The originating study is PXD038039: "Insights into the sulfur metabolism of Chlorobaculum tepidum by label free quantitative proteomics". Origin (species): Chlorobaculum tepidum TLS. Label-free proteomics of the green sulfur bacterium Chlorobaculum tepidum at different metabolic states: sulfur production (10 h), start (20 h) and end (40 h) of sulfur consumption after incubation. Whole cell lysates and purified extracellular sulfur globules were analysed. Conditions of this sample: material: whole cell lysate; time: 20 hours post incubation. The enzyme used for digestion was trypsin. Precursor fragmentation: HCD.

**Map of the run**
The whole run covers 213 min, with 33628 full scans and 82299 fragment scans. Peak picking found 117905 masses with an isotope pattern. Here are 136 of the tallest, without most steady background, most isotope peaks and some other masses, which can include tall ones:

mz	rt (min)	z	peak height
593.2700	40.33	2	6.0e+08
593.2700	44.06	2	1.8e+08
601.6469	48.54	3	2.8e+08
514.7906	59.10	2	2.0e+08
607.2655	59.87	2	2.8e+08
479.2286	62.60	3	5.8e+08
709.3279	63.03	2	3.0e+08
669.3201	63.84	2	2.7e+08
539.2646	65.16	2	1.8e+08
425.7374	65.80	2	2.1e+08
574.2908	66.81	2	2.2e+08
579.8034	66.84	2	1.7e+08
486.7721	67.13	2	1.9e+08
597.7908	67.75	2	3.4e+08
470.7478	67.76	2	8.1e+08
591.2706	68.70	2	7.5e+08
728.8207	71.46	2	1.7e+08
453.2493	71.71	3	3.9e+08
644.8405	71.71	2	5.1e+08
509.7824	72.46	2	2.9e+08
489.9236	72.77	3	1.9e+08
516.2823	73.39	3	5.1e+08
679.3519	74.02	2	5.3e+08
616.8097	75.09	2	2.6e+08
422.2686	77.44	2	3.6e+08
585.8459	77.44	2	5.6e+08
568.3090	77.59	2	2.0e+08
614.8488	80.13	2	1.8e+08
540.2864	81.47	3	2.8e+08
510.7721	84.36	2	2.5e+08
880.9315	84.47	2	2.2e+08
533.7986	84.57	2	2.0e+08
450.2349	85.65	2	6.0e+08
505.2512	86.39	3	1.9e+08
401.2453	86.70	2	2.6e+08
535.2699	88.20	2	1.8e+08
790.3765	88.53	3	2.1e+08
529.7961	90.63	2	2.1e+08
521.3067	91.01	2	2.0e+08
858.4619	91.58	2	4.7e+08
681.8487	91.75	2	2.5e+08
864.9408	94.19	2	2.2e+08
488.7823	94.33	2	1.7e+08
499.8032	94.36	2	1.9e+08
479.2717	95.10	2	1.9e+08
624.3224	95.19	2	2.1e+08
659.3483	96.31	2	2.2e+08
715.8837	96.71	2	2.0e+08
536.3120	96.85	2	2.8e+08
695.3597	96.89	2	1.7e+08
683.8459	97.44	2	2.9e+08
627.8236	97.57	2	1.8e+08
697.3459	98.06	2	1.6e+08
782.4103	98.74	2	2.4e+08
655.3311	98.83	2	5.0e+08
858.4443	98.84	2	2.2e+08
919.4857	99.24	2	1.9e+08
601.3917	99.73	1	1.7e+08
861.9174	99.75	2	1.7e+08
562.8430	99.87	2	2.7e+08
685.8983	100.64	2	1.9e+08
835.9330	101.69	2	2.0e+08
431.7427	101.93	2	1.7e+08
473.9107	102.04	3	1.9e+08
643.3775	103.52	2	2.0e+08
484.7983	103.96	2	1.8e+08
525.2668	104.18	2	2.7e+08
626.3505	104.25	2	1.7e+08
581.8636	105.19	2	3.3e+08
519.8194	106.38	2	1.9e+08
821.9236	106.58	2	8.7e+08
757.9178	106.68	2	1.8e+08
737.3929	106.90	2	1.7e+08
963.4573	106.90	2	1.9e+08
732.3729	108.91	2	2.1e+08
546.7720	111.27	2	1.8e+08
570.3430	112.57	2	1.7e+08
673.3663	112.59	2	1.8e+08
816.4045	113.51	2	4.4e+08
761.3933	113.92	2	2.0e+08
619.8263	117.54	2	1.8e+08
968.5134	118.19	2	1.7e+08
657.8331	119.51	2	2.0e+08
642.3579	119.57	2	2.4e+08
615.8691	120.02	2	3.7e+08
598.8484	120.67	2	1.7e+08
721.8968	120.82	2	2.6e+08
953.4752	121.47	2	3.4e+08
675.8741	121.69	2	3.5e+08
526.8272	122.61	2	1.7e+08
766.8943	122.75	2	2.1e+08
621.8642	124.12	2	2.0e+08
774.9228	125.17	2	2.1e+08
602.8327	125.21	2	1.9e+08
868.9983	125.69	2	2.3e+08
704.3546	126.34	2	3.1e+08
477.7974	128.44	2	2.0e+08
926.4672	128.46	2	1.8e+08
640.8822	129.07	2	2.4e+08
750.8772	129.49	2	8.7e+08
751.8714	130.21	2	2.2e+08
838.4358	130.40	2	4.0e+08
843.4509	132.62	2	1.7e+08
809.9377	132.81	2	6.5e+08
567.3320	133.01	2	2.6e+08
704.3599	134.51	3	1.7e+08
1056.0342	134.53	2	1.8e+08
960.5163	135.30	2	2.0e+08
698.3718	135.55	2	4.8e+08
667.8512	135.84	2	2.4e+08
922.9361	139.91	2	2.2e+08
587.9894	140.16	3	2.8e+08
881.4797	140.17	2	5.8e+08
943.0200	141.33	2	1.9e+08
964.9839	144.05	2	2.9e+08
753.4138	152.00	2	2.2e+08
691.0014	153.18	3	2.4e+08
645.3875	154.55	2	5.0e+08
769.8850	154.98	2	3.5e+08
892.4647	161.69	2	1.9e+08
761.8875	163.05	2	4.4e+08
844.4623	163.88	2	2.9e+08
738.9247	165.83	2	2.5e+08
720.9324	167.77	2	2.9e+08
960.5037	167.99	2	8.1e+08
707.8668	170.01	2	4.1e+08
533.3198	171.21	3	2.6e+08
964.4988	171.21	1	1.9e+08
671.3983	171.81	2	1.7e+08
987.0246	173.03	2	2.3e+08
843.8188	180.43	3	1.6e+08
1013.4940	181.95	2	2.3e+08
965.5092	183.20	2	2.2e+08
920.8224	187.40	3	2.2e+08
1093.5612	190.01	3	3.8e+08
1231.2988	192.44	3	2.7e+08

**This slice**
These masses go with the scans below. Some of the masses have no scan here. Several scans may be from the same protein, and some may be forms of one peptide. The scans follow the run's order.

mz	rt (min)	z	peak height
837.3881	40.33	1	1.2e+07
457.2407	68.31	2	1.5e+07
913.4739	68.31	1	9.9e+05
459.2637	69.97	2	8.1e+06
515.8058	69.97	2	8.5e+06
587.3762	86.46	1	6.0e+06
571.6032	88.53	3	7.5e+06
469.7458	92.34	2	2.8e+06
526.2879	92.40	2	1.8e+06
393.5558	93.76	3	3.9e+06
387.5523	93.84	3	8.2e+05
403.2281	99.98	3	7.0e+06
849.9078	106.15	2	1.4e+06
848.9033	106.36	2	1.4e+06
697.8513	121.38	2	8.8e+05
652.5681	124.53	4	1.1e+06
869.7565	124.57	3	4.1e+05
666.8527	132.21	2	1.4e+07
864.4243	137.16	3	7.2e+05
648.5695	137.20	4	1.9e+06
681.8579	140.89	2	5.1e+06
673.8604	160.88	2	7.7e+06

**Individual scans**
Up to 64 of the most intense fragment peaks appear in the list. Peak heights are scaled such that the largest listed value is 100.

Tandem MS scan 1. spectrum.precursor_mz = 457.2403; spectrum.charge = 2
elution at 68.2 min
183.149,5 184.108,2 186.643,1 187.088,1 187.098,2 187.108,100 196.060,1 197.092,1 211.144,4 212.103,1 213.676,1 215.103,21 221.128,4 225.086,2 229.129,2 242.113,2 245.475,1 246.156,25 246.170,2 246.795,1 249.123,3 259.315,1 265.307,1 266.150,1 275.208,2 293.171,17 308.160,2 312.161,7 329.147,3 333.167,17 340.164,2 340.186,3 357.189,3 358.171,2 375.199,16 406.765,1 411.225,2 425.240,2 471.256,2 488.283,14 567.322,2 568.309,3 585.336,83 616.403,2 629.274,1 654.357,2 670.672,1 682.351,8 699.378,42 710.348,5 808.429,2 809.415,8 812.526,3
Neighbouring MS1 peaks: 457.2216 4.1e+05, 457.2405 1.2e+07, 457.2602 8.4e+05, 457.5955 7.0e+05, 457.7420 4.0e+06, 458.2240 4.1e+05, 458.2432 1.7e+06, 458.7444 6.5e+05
Possible sequences:
- DVNPLEAR (0.99)
Source protein: Aminomethyltransferase (gcvT, Q8KBJ9)
Peak assignments:
- y2, 246.16
- y3, 375.20
- y4, 488.28
- y5, 585.34
- y5^2, 293.17
- y6, 699.38
- b2, 215.10
- b3, 329.15
- y2-NH3, 229.13
- y3-H2O, 357.19
- y3-NH3, 358.17
- y4-NH3, 471.26
- y5-H2O, 567.32
- y5-NH3, 568.31
- y6-NH3, 682.35
- b2-H2O, 197.09
- a2, 187.11
- internal PL-CO, 183.15
- internal NP-CO, 184.11
- internal PL, 211.14
- internal NP, 212.10
- internal PLE, 340.19
- internal PLEA, 411.23

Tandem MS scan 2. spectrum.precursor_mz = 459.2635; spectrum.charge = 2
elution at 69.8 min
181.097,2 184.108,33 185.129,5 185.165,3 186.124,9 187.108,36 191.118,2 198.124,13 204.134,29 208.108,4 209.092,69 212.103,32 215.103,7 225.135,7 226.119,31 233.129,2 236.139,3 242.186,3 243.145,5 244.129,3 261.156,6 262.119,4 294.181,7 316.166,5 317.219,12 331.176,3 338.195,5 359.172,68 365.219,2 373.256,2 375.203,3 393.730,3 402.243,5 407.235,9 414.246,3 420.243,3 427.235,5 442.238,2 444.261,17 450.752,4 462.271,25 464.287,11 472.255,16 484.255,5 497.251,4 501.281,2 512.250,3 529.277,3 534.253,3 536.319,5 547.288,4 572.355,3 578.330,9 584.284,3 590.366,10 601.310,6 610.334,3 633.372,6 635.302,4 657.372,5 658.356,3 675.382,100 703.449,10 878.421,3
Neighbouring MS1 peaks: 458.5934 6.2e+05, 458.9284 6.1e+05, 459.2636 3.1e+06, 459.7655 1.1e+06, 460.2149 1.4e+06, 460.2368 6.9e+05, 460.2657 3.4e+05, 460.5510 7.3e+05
Possible sequences:
- NKPNFIGK (0.99)
Source protein: Aminomethyltransferase (gcvT, Q8KBJ9)
Peak assignments:
- y2, 204.13
- y3, 317.22
- y4, 464.29
- y5, 578.33
- y6, 675.38
- y6^2, 338.20
- y7^2, 402.24
- b2, 243.15
- b5, 601.31
- y2-H2O, 186.12
- y2-NH3, 187.11
- y6-NH3, 658.36
- y7-NH3^2, 393.73
- b2-H2O, 225.14
- b2-NH3, 226.12
- b5-NH3, 584.28
- precursor-NH3^2, 450.75
- internal PNF, 359.17
- internal NFI, 375.20
- internal PNFI, 472.26
- internal PNFIG, 529.28

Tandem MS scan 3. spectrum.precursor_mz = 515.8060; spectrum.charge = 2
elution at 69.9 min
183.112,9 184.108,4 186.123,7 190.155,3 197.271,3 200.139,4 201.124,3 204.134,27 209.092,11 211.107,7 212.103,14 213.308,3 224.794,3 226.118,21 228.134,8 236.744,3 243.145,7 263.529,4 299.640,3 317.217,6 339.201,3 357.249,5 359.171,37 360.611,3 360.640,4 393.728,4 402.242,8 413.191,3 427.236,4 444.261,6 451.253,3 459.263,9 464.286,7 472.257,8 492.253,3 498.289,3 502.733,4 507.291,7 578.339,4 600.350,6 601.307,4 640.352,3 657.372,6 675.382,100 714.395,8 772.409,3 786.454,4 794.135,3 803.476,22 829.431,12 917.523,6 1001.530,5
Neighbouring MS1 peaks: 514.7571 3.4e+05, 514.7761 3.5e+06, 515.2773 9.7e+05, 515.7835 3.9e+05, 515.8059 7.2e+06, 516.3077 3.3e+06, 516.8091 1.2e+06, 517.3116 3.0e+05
Compared with scan 2, this peptide measures about 113.09 Da heavier. The two peak together, so the shorter may have broken off the longer in the ion source. Recurring here: scan 2's y2, y3, y4, y6 and y7^2. Moved by the same mass: that scan's b5 to 714.40 (b6 here).
Possible sequences:
- LNKPNFIGK (0.99)
Source protein: Aminomethyltransferase (gcvT, Q8KBJ9)
Peak assignments:
- y2, 204.13
- y3, 317.22
- y4, 464.29
- y6, 675.38
- y7, 803.48
- y7^2, 402.24
- y8, 917.52
- y8^2, 459.26
- b2, 228.13
- b6, 714.40
- y2-H2O, 186.12
- y7-NH3, 786.45
- y7-NH3^2, 393.73
- b2-NH3, 211.11
- b3-NH3, 339.20
- a2, 200.14
- precursor-NH3^2, 507.29
- internal PN-CO, 184.11
- internal PN, 212.10
- internal NK, 243.15
- internal PNF, 359.17
- internal PNFI, 472.26

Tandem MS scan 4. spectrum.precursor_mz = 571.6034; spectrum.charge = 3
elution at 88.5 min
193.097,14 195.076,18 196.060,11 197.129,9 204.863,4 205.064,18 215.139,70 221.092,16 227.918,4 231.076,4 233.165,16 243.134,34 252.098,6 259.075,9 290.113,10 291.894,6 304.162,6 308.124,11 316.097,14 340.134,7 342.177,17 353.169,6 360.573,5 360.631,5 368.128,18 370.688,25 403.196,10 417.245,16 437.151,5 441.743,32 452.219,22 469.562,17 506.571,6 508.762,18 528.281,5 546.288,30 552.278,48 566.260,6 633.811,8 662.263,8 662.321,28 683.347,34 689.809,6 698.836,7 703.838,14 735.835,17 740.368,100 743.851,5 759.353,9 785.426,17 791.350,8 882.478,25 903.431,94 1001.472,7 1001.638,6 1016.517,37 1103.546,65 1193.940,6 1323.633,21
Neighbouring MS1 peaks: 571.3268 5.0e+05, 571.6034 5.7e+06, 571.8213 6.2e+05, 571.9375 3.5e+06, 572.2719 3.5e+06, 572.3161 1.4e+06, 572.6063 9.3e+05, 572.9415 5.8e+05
Possible sequences:
- LEM[Oxidation]GYSLYGHEIER (0.99)
Source protein: Aminomethyltransferase (gcvT, Q8KBJ9)
Peak assignments:
- y2, 304.16
- y3, 417.25
- y4, 546.29
- y5, 683.35
- y5^2, 342.18
- y6, 740.37
- y6^2, 370.69
- y7, 903.43
- y7^2, 452.22
- y8, 1016.52
- y8^2, 508.76
- y9, 1103.55
- y9^2, 552.28
- y10^2, 633.81
- y11, 1323.63
- y11^2, 662.32
- y12^2, 735.84
- b2, 243.13
- y4-H2O, 528.28
- y12-CH4SO^2, 703.84
- y13-H2O^2, 791.35
- a2, 215.14
- internal GY-CO, 193.10
- internal M[Oxidation]G, 205.06
- internal GY, 221.09
- internal GYS-H2O, 290.11
- internal GYS, 308.12
- internal M[Oxidation]GY, 368.13

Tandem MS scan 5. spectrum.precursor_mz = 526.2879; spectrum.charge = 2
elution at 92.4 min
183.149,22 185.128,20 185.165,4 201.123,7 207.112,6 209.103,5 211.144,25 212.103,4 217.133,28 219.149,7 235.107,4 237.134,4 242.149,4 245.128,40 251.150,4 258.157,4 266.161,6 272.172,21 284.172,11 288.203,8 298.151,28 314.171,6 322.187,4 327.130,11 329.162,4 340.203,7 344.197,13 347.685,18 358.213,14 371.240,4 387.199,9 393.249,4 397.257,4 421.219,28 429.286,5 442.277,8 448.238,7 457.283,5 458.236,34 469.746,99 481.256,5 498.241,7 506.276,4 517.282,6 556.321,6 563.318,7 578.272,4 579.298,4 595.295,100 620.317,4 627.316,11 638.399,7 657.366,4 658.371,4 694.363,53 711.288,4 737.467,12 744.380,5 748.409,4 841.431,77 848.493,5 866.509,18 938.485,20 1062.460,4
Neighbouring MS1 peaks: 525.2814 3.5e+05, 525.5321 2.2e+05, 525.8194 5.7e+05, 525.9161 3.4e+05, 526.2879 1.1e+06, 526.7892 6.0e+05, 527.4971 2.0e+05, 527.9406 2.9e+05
Possible sequences:
- LPFVHADRP (0.99)
Source protein: Aminomethyltransferase (gcvT, Q8KBJ9)
Peak assignments:
- y2, 272.17
- y3, 387.20
- y4, 458.24
- y5, 595.30
- y5^2, 298.15
- y6, 694.36
- y6^2, 347.69
- y7, 841.43
- y7^2, 421.22
- y8, 938.49
- y8^2, 469.75
- b2, 211.14
- b3, 358.21
- b4, 457.28
- y5-NH3, 578.27
- b3-H2O, 340.20
- a2, 183.15
- a4, 429.29
- precursor-H2O^2, 517.28
- internal HA, 209.10
- internal PF-CO, 217.13
- internal VH, 237.13
- internal PF, 245.13
- internal PFV, 344.20
- internal PFVH, 481.26
Likely interfering peptide: AIEVLQLHK (2+, m/z 525.82): b2 185.13, y2 284.17, b3 314.17, y3 397.26, y5 638.40, y6 737.47, y7 866.51

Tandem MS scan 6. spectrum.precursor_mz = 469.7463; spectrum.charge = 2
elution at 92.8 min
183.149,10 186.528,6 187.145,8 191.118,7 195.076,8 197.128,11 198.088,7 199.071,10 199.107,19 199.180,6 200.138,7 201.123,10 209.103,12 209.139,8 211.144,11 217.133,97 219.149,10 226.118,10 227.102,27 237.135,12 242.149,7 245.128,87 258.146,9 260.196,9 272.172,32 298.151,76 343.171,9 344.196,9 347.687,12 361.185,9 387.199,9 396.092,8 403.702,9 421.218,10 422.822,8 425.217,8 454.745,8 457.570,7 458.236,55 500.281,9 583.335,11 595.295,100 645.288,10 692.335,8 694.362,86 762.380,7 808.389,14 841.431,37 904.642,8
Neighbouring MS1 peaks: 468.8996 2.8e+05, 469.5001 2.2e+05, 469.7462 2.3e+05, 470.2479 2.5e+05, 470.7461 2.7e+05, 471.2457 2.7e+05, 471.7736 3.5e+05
Against scan 5, this peptide measures about 113.08 Da lighter. Recurring here: that scan's y3, y4, y5, y5^2, y6, y6^2, y7 and y7^2. Moved by the same mass: that scan's b3 to 245.13 (b2 here), b4 to 344.20 (b3 here).
Possible sequences:
- PFVHADRP (0.99)
Source protein: Aminomethyltransferase (gcvT, Q8KBJ9)
Peak assignments:
- y2, 272.17
- y3, 387.20
- y4, 458.24
- y5, 595.30
- y5^2, 298.15
- y6, 694.36
- y6^2, 347.69
- y7, 841.43
- y7^2, 421.22
- b2, 245.13
- b3, 344.20
- b7-NH3^2, 403.70
- a2, 217.13
- internal HA, 209.10
- internal VH-CO, 209.14
- internal VH, 237.14
- internal ADR, 343.17

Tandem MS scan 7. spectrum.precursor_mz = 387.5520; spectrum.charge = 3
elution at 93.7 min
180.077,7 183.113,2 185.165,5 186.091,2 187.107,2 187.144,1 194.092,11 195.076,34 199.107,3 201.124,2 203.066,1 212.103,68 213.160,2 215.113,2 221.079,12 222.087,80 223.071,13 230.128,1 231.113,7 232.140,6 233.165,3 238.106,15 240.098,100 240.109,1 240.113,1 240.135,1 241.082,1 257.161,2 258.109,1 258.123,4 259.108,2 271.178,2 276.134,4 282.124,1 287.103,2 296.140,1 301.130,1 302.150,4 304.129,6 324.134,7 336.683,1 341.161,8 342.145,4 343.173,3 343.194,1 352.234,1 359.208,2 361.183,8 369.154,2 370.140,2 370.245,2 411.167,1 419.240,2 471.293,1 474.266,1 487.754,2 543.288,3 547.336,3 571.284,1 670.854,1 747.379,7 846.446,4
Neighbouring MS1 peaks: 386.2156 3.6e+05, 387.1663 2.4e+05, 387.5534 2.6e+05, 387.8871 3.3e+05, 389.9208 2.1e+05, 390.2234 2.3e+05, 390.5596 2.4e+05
Possible sequences:
- KSVVGFS[Dehydrated]LEGR (0.40)
Source protein: Aminomethyltransferase (gcvT, Q8KBJ9), if the peptide is right
Peak assignments:
- y2, 232.14
- y3, 361.18
- y4, 474.27
- y5, 543.29
- y7, 747.38
- y8, 846.45
- b5, 471.29
- y2-NH3, 215.11
- y3-H2O, 343.17
- b2-NH3, 199.11

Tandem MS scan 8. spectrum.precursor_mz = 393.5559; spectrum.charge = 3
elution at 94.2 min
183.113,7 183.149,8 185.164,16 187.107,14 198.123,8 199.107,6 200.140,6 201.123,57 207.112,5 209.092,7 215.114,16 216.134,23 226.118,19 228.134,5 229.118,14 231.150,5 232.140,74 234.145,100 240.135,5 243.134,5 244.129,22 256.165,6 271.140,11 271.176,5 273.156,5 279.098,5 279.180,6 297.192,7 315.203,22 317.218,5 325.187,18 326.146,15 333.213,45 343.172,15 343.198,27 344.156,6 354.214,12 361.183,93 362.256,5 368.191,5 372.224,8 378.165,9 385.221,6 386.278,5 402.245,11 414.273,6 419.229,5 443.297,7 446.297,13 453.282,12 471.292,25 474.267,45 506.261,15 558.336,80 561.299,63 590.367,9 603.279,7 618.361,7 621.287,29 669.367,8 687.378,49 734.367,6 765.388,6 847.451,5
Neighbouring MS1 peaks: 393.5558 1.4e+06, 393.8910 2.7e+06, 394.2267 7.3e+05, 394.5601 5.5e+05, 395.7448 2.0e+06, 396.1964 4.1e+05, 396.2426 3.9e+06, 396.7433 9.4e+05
Possible sequences:
- KSVVGFSLEGR (0.99)
Source protein: Aminomethyltransferase (gcvT, Q8KBJ9)
Peak assignments:
- y2, 232.14
- y3, 361.18
- y4, 474.27
- y5, 561.30
- y7, 765.39
- b2, 216.13
- b3, 315.20
- b4, 414.27
- b5, 471.29
- b6, 618.36
- y2-NH3, 215.11
- y3-H2O, 343.17
- y3-NH3, 344.16
- b2-H2O, 198.12
- b2-NH3, 199.11
- b3-H2O, 297.19
- b5-H2O, 453.28
- b7-H2O, 687.38
- a4, 386.28
- a5, 443.30
- a6, 590.37
- internal SL-H2O, 183.11
- internal SV, 187.11
- internal SL, 201.12
- internal LE, 243.13
- internal VVG, 256.17
- internal SVVG, 343.20

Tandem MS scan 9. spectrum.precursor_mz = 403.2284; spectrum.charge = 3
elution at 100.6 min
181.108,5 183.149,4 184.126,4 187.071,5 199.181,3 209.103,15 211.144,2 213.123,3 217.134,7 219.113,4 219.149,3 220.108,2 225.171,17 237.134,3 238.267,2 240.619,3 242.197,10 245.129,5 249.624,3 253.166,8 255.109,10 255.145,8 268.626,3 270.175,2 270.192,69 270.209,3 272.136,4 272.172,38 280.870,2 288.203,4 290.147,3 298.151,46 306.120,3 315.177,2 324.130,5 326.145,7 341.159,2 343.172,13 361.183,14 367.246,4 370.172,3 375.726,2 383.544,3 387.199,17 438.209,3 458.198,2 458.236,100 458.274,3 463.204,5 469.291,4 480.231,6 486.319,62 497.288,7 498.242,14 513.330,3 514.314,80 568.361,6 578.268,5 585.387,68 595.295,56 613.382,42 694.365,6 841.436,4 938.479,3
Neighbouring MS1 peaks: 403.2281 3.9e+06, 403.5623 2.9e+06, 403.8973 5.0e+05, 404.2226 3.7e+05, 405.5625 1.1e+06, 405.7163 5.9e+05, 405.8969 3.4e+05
Relative to scan 5, the neutral mass is about 156.10 Da heavier. The peaks in common include that scan's y2, y3, y4, y5, y5^2, y6, y7 and y8. Shifted by that mass: scan 5's b2 to 367.25 (b3 here), b3 to 514.31 (b4 here), b4 to 613.38 (b5 here).
Possible sequences:
- RLPFVHADRP (0.99)
Source protein: Aminomethyltransferase (gcvT, Q8KBJ9)
Peak assignments:
- y2, 272.17
- y3, 387.20
- y4, 458.24
- y5, 595.30
- y5^2, 298.15
- y6, 694.37
- y7, 841.44
- y8, 938.48
- b2, 270.19
- b3, 367.25
- b3^2, 184.13
- b4, 514.31
- b5, 613.38
- b6^2, 375.73
- y2-NH3, 255.15
- y3-NH3, 370.17
- y5-NH3, 578.27
- b2-NH3, 253.17
- b4-NH3, 497.29
- a2, 242.20
- a4, 486.32
- a5, 585.39
- internal HA-CO, 181.11
- internal LP-CO, 183.15
- internal AD, 187.07
- internal HA, 209.10
- internal LP, 211.14
- internal PF-CO, 217.13
- internal VH, 237.13
- internal PF, 245.13
- internal DR, 272.14
- internal HAD, 324.13
- internal ADR, 343.17
- internal HADR, 480.23

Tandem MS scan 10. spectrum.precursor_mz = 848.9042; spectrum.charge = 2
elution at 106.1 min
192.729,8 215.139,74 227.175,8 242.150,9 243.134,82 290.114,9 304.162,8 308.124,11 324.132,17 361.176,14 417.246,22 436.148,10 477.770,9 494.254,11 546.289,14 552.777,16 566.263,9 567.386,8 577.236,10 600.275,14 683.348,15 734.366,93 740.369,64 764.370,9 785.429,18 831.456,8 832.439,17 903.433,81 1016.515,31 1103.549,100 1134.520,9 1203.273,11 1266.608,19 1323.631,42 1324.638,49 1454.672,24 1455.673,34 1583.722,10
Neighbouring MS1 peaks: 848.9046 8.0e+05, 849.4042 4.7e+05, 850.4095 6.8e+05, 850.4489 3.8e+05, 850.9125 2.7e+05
Relative to scan 4, the neutral mass is about 15.99 Da lighter. Recurring here: that scan's y3, y4, y5, y6, y7, y8, y9 and y11.
Possible sequences:
- LEMGYSLYGHEIER (0.99)
Source protein: Aminomethyltransferase (gcvT, Q8KBJ9)
Peak assignments:
- y2, 304.16
- y3, 417.25
- y4, 546.29
- y5, 683.35
- y6, 740.37
- y7, 903.43
- y8, 1016.52
- y9, 1103.55
- y10, 1266.61
- y11, 1323.63
- y12, 1454.67
- y13, 1583.72
- b2, 243.13
- a2, 215.14
- internal GYS-H2O, 290.11
- internal GYS, 308.12
- internal GHE, 324.13
- y11 isotope, 1324.64
- y12 isotope, 1455.67

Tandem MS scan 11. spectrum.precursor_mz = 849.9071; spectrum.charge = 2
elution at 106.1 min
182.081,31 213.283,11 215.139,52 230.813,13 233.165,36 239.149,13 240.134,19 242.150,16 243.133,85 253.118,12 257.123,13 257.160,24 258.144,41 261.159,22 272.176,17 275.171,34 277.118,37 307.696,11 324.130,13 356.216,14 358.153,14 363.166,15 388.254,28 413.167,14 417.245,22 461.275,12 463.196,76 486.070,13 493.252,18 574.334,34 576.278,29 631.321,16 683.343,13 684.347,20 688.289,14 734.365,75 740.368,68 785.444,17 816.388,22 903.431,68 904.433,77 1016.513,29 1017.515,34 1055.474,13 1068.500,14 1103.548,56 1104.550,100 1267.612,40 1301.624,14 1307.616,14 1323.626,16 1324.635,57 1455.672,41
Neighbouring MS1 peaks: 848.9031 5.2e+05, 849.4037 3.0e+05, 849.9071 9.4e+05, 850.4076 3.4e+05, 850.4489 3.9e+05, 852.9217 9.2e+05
Possible sequences:
- LEMGYSLYGHEIER picked at isotope +2 (0.99)
Source protein: Aminomethyltransferase (gcvT, Q8KBJ9)
Peak assignments:
- y3, 417.25
- y5, 683.34
- y6, 740.37
- y7, 903.43
- y8, 1016.51
- y9, 1103.55
- y11, 1323.63
- b2, 243.13
- a2, 215.14
- internal GHE, 324.13
- internal YGH, 358.15
- y5 isotope, 684.35
- y7 isotope, 904.43
- y8 isotope, 1017.52
- y9 isotope, 1104.55
- y11 isotope, 1324.64

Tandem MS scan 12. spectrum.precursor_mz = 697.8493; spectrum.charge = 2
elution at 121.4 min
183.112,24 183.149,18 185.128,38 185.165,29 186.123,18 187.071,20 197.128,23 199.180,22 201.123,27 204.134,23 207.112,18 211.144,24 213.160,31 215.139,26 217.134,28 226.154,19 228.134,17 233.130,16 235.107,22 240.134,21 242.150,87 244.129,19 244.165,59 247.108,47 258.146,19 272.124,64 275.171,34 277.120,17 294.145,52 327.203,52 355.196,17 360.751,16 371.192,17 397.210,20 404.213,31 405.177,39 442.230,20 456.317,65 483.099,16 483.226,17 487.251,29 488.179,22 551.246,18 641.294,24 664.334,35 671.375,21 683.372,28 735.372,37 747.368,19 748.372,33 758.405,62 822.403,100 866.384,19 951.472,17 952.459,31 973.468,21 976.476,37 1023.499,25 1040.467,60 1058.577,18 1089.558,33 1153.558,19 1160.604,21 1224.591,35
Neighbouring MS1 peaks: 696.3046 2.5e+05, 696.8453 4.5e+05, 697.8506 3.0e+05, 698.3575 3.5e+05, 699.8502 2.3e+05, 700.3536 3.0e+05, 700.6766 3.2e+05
Possible sequences:
- AVALW[Dioxidation]SALM[Oxidation]EAGK (0.90)
Source protein: Aminomethyltransferase (gcvT, Q8KBJ9)
Peak assignments:
- y2, 204.13
- y3, 275.17
- y4, 404.21
- y5, 551.25
- y6, 664.33
- y7, 735.37
- y8, 822.40
- y9, 1040.47
- y10, 1153.56
- y11, 1224.59
- b3, 242.15
- y2-H2O, 186.12
- y3-NH3, 258.15
- y5-CH4SO, 487.25
- y7-CH4SO, 671.38
- y8-CH4SO, 758.41
- y9-CH4SO, 976.48
- y10-CH4SO, 1089.56

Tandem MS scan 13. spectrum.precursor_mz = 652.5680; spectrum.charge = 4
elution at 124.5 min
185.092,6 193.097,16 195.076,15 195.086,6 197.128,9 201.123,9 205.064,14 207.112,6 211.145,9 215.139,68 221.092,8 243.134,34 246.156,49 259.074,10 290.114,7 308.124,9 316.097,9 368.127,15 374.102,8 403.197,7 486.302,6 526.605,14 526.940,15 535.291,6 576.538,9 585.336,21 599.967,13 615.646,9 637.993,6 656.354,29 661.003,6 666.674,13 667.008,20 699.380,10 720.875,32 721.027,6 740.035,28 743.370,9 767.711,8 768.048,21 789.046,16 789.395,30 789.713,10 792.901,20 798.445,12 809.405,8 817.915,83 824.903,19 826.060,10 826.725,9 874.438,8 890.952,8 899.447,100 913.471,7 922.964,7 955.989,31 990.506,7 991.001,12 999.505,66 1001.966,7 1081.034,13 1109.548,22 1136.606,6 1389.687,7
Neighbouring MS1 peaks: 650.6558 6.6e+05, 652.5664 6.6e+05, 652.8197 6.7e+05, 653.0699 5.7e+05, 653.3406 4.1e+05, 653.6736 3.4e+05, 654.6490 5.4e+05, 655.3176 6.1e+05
Relative to scan 4, the neutral mass is about 894.45 Da heavier. Shared peaks include that scan's b2. Shifted by that mass, divided by the ion's charge: scan 4's y6^2 to 817.92 (y14^2 here), y7^2 to 899.45 (y15^2 here), y8^2 to 955.99 (y16^2 here), y9^2 to 999.51 (y17^2 here), y10^2 to 1081.03 (y18^2 here).
Possible sequences:
- LEM[Oxidation]GYSLYGHEIERDVNPLEAR (0.99)
Source protein: Aminomethyltransferase (gcvT, Q8KBJ9)
Peak assignments:
- y2, 246.16
- y5, 585.34
- y6, 699.38
- y7, 798.45
- y8, 913.47
- y9^2, 535.29
- y11^2, 656.35
- y12^2, 720.88
- y13^3, 526.61
- y14^2, 817.92
- y15^2, 899.45
- y15^3, 599.97
- y16^2, 955.99
- y17^2, 999.51
- y17^3, 666.67
- y18^2, 1081.03
- y18^3, 721.03
- y19^2, 1109.55
- y19^3, 740.04
- y20^3, 789.05
- b2, 243.13
- y14-NH3^2, 809.41
- y17-H2O^2, 990.51
- y17-NH3^2, 991.00
- a2, 215.14
- internal GY-CO, 193.10
- internal GH, 195.09
- internal SL, 201.12
- internal M[Oxidation]G, 205.06
- internal PL, 211.15
- internal GY, 221.09
- internal GYS-H2O, 290.11
- internal GYS, 308.12
- internal M[Oxidation]GY, 368.13
- y13^3 isotope, 526.94
- y17^3 isotope, 667.01

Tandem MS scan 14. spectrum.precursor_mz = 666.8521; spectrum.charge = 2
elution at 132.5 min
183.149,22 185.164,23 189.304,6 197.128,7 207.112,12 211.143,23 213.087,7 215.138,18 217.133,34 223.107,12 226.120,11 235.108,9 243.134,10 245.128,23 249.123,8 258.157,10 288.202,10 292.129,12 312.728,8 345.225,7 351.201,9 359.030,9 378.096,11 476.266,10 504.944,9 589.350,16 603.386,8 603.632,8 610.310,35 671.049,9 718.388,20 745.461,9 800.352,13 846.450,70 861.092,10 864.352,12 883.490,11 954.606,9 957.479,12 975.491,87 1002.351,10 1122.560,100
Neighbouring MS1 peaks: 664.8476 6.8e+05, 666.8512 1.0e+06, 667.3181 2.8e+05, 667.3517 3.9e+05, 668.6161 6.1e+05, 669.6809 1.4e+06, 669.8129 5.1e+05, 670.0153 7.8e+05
Possible sequences:
- LPFEGAEIMVAR (0.99)
Source protein: Aminomethyltransferase (gcvT, Q8KBJ9)
Peak assignments:
- y3, 345.23
- y4, 476.27
- y5, 589.35
- y6, 718.39
- y8, 846.45
- y9, 975.49
- y10, 1122.56
- y11^2, 610.31
- b2, 211.14
- y9-H2O, 957.48
- a2, 183.15
- internal EI-CO, 215.14
- internal PF-CO, 217.13
- internal EI, 243.13
- internal PF, 245.13

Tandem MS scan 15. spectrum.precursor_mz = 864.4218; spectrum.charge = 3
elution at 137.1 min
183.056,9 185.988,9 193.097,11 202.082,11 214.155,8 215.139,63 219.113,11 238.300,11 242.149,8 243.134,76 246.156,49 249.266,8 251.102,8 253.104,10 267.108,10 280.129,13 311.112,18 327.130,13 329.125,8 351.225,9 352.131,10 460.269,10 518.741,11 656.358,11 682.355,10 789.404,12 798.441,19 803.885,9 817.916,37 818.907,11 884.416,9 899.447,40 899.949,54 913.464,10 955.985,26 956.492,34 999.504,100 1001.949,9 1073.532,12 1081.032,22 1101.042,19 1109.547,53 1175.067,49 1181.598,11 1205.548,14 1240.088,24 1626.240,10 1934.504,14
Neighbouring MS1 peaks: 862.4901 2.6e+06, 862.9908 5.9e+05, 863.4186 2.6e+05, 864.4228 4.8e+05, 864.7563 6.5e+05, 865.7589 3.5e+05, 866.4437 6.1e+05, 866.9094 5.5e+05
Against scan 13, the neutral mass is about 16.00 Da lighter. The peaks in common include that scan's y7, y11^2, y14^2, y15^2, y16^2, y17^2, y18^2 and y19^2.
Possible sequences:
- LEMGYSLYGHEIERDVNPLEAR (0.99)
Source protein: Aminomethyltransferase (gcvT, Q8KBJ9)
Peak assignments:
- y2, 246.16
- y7, 798.44
- y11^2, 656.36
- y13^2, 789.40
- y14^2, 817.92
- y15^2, 899.45
- y16^2, 955.99
- y17^2, 999.50
- y18^2, 1081.03
- y19^2, 1109.55
- y20^2, 1175.07
- b2, 243.13
- y6-NH3, 682.36
- y10-NH3, 1181.60
- y19-NH3^2, 1101.04
- a2, 215.14
- internal YS, 251.10
- internal HE, 267.11
- internal MGY, 352.13
- y15^2 isotope, 899.95
- y16^2 isotope, 956.49

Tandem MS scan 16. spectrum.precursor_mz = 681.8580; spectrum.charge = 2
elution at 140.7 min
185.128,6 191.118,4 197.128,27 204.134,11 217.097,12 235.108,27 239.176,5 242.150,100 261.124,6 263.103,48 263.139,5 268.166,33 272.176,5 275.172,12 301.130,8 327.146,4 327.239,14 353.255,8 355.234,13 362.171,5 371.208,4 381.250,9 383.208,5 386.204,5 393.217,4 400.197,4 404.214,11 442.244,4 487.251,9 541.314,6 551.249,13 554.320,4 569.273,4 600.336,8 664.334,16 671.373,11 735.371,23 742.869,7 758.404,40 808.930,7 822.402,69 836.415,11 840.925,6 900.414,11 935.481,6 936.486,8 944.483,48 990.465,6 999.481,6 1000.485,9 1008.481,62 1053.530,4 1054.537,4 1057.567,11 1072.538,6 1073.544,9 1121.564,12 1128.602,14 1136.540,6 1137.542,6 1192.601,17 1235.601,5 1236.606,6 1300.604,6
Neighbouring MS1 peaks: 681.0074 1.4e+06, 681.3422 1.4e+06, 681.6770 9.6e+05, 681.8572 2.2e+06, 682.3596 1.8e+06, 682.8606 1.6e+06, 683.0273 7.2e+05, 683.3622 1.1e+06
Against scan 12, the neutral mass is about 31.98 Da lighter. Shared peaks include scan 12's b3, y2, y3, y4, y5, y6, y7 and y8. Shifted by that mass: that scan's y9 to 1008.48, y10 to 1121.56, y11 to 1192.60.
Possible sequences:
- AVALWSALM[Oxidation]EAGK (0.99)
Source protein: Aminomethyltransferase (gcvT, Q8KBJ9)
Peak assignments:
- y2, 204.13
- y3, 275.17
- y4, 404.21
- y5, 551.25
- y6, 664.33
- y7, 735.37
- y8, 822.40
- y9, 1008.48
- y10, 1121.56
- y11, 1192.60
- b3, 242.15
- b4, 355.23
- b5, 541.31
- y4-H2O, 386.20
- y5-CH4SO, 487.25
- y6-CH4SO, 600.34
- y7-CH4SO, 671.37
- y8-CH4SO, 758.40
- y9-CH4SO, 944.48
- y9-H2O, 990.47
- y10-CH4SO, 1057.57
- y11-CH4SO, 1128.60
- a4, 327.24
- internal AL, 185.13
- internal ALW, 371.21
Likely interfering peptide: FDVPVAIYHVSGEYAM[Oxidation]VK (3+, m/z 681.01): b2 263.10, b3 362.17, y3 393.22, y8 900.41, y9 999.48, y10 1136.54

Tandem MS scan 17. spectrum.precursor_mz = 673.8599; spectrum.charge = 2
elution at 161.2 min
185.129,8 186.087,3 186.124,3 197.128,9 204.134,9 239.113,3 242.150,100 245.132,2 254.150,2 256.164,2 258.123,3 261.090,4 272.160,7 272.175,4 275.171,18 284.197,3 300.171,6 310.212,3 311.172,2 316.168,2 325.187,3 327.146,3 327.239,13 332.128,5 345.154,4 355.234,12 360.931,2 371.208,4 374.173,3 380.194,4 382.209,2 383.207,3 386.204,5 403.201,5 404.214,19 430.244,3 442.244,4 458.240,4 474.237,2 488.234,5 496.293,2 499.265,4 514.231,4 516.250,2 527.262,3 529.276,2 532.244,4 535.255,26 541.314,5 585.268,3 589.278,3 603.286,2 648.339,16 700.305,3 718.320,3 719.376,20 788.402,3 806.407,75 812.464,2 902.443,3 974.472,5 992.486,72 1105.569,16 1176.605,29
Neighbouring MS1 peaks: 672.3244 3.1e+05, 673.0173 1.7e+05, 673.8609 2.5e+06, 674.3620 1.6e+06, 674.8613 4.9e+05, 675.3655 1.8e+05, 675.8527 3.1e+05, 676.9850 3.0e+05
Compared with scan 16, this peptide measures about 16.00 Da lighter. Recurring here: that scan's b3, b4, b5, y2, y3 and y4. Moved by the same mass: scan 16's y5 to 535.26, y6 to 648.34, y7 to 719.38, y8 to 806.41, y9 to 992.49.
Possible sequences:
- AVALWSALMEAGK (0.99)
Source protein: Aminomethyltransferase (gcvT, Q8KBJ9)
Peak assignments:
- y2, 204.13
- y3, 275.17
- y4, 404.21
- y5, 535.26
- y6, 648.34
- y7, 719.38
- y8, 806.41
- y9, 992.49
- y10, 1105.57
- y11, 1176.61
- b3, 242.15
- b4, 355.23
- b5, 541.31
- b8, 812.46
- y2-H2O, 186.12
- y4-H2O, 386.20
- y8-H2O, 788.40
- y9-H2O, 974.47
- y9-NH3^2, 488.23
- a4, 327.24
- internal AL, 185.13
- internal LM, 245.13
- internal SAL-H2O, 254.15
- internal ME, 261.09
- internal SAL, 272.16
- internal LW-CO, 272.18
- internal VAL, 284.20
- internal LW, 300.17
- internal ALM, 316.17
- internal WSA-H2O, 327.15
- internal MEA, 332.13
- internal WSA, 345.15
- internal ALW, 371.21
- internal LME, 374.17
- internal SALM, 403.20
- internal ALWS, 458.24

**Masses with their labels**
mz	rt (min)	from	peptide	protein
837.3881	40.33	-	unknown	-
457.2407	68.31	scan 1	DVNPLEAR	gcvT
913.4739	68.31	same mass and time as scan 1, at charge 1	DVNPLEAR	gcvT
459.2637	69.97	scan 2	NKPNFIGK	gcvT
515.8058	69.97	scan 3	LNKPNFIGK	gcvT
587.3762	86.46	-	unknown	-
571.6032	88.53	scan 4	LEM[Oxidation]GYSLYGHEIER	gcvT
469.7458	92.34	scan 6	PFVHADRP	gcvT
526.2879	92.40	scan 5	LPFVHADRP	gcvT
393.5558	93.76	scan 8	KSVVGFSLEGR	gcvT
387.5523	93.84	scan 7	KSVVGFS[Dehydrated]LEGR (only a guess)	gcvT, if the peptide is right
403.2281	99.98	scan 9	RLPFVHADRP	gcvT
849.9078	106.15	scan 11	LEMGYSLYGHEIER picked at isotope +2	gcvT
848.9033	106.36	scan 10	LEMGYSLYGHEIER	gcvT
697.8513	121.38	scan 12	AVALW[Dioxidation]SALM[Oxidation]EAGK	gcvT
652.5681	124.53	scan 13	LEM[Oxidation]GYSLYGHEIERDVNPLEAR	gcvT
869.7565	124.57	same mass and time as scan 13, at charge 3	LEM[Oxidation]GYSLYGHEIERDVNPLEAR	gcvT
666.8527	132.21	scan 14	LPFEGAEIMVAR	gcvT
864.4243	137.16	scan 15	LEMGYSLYGHEIERDVNPLEAR	gcvT
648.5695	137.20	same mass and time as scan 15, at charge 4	LEMGYSLYGHEIERDVNPLEAR	gcvT
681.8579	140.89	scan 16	AVALWSALM[Oxidation]EAGK	gcvT
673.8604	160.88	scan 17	AVALWSALMEAGK	gcvT

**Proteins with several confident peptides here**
- Scans 1, 2, 3, 4, 5, 6, 8, 9, 10, 11, 12, 13, 14, 15, 16 and 17: 11 peptides of Aminomethyltransferase (gcvT, Q8KBJ9). These scans cover residues 176-187, 205-217, 234-255, 262-270, 282-292 and 356-365 of its 365 residues. Scan 7 may belong here too.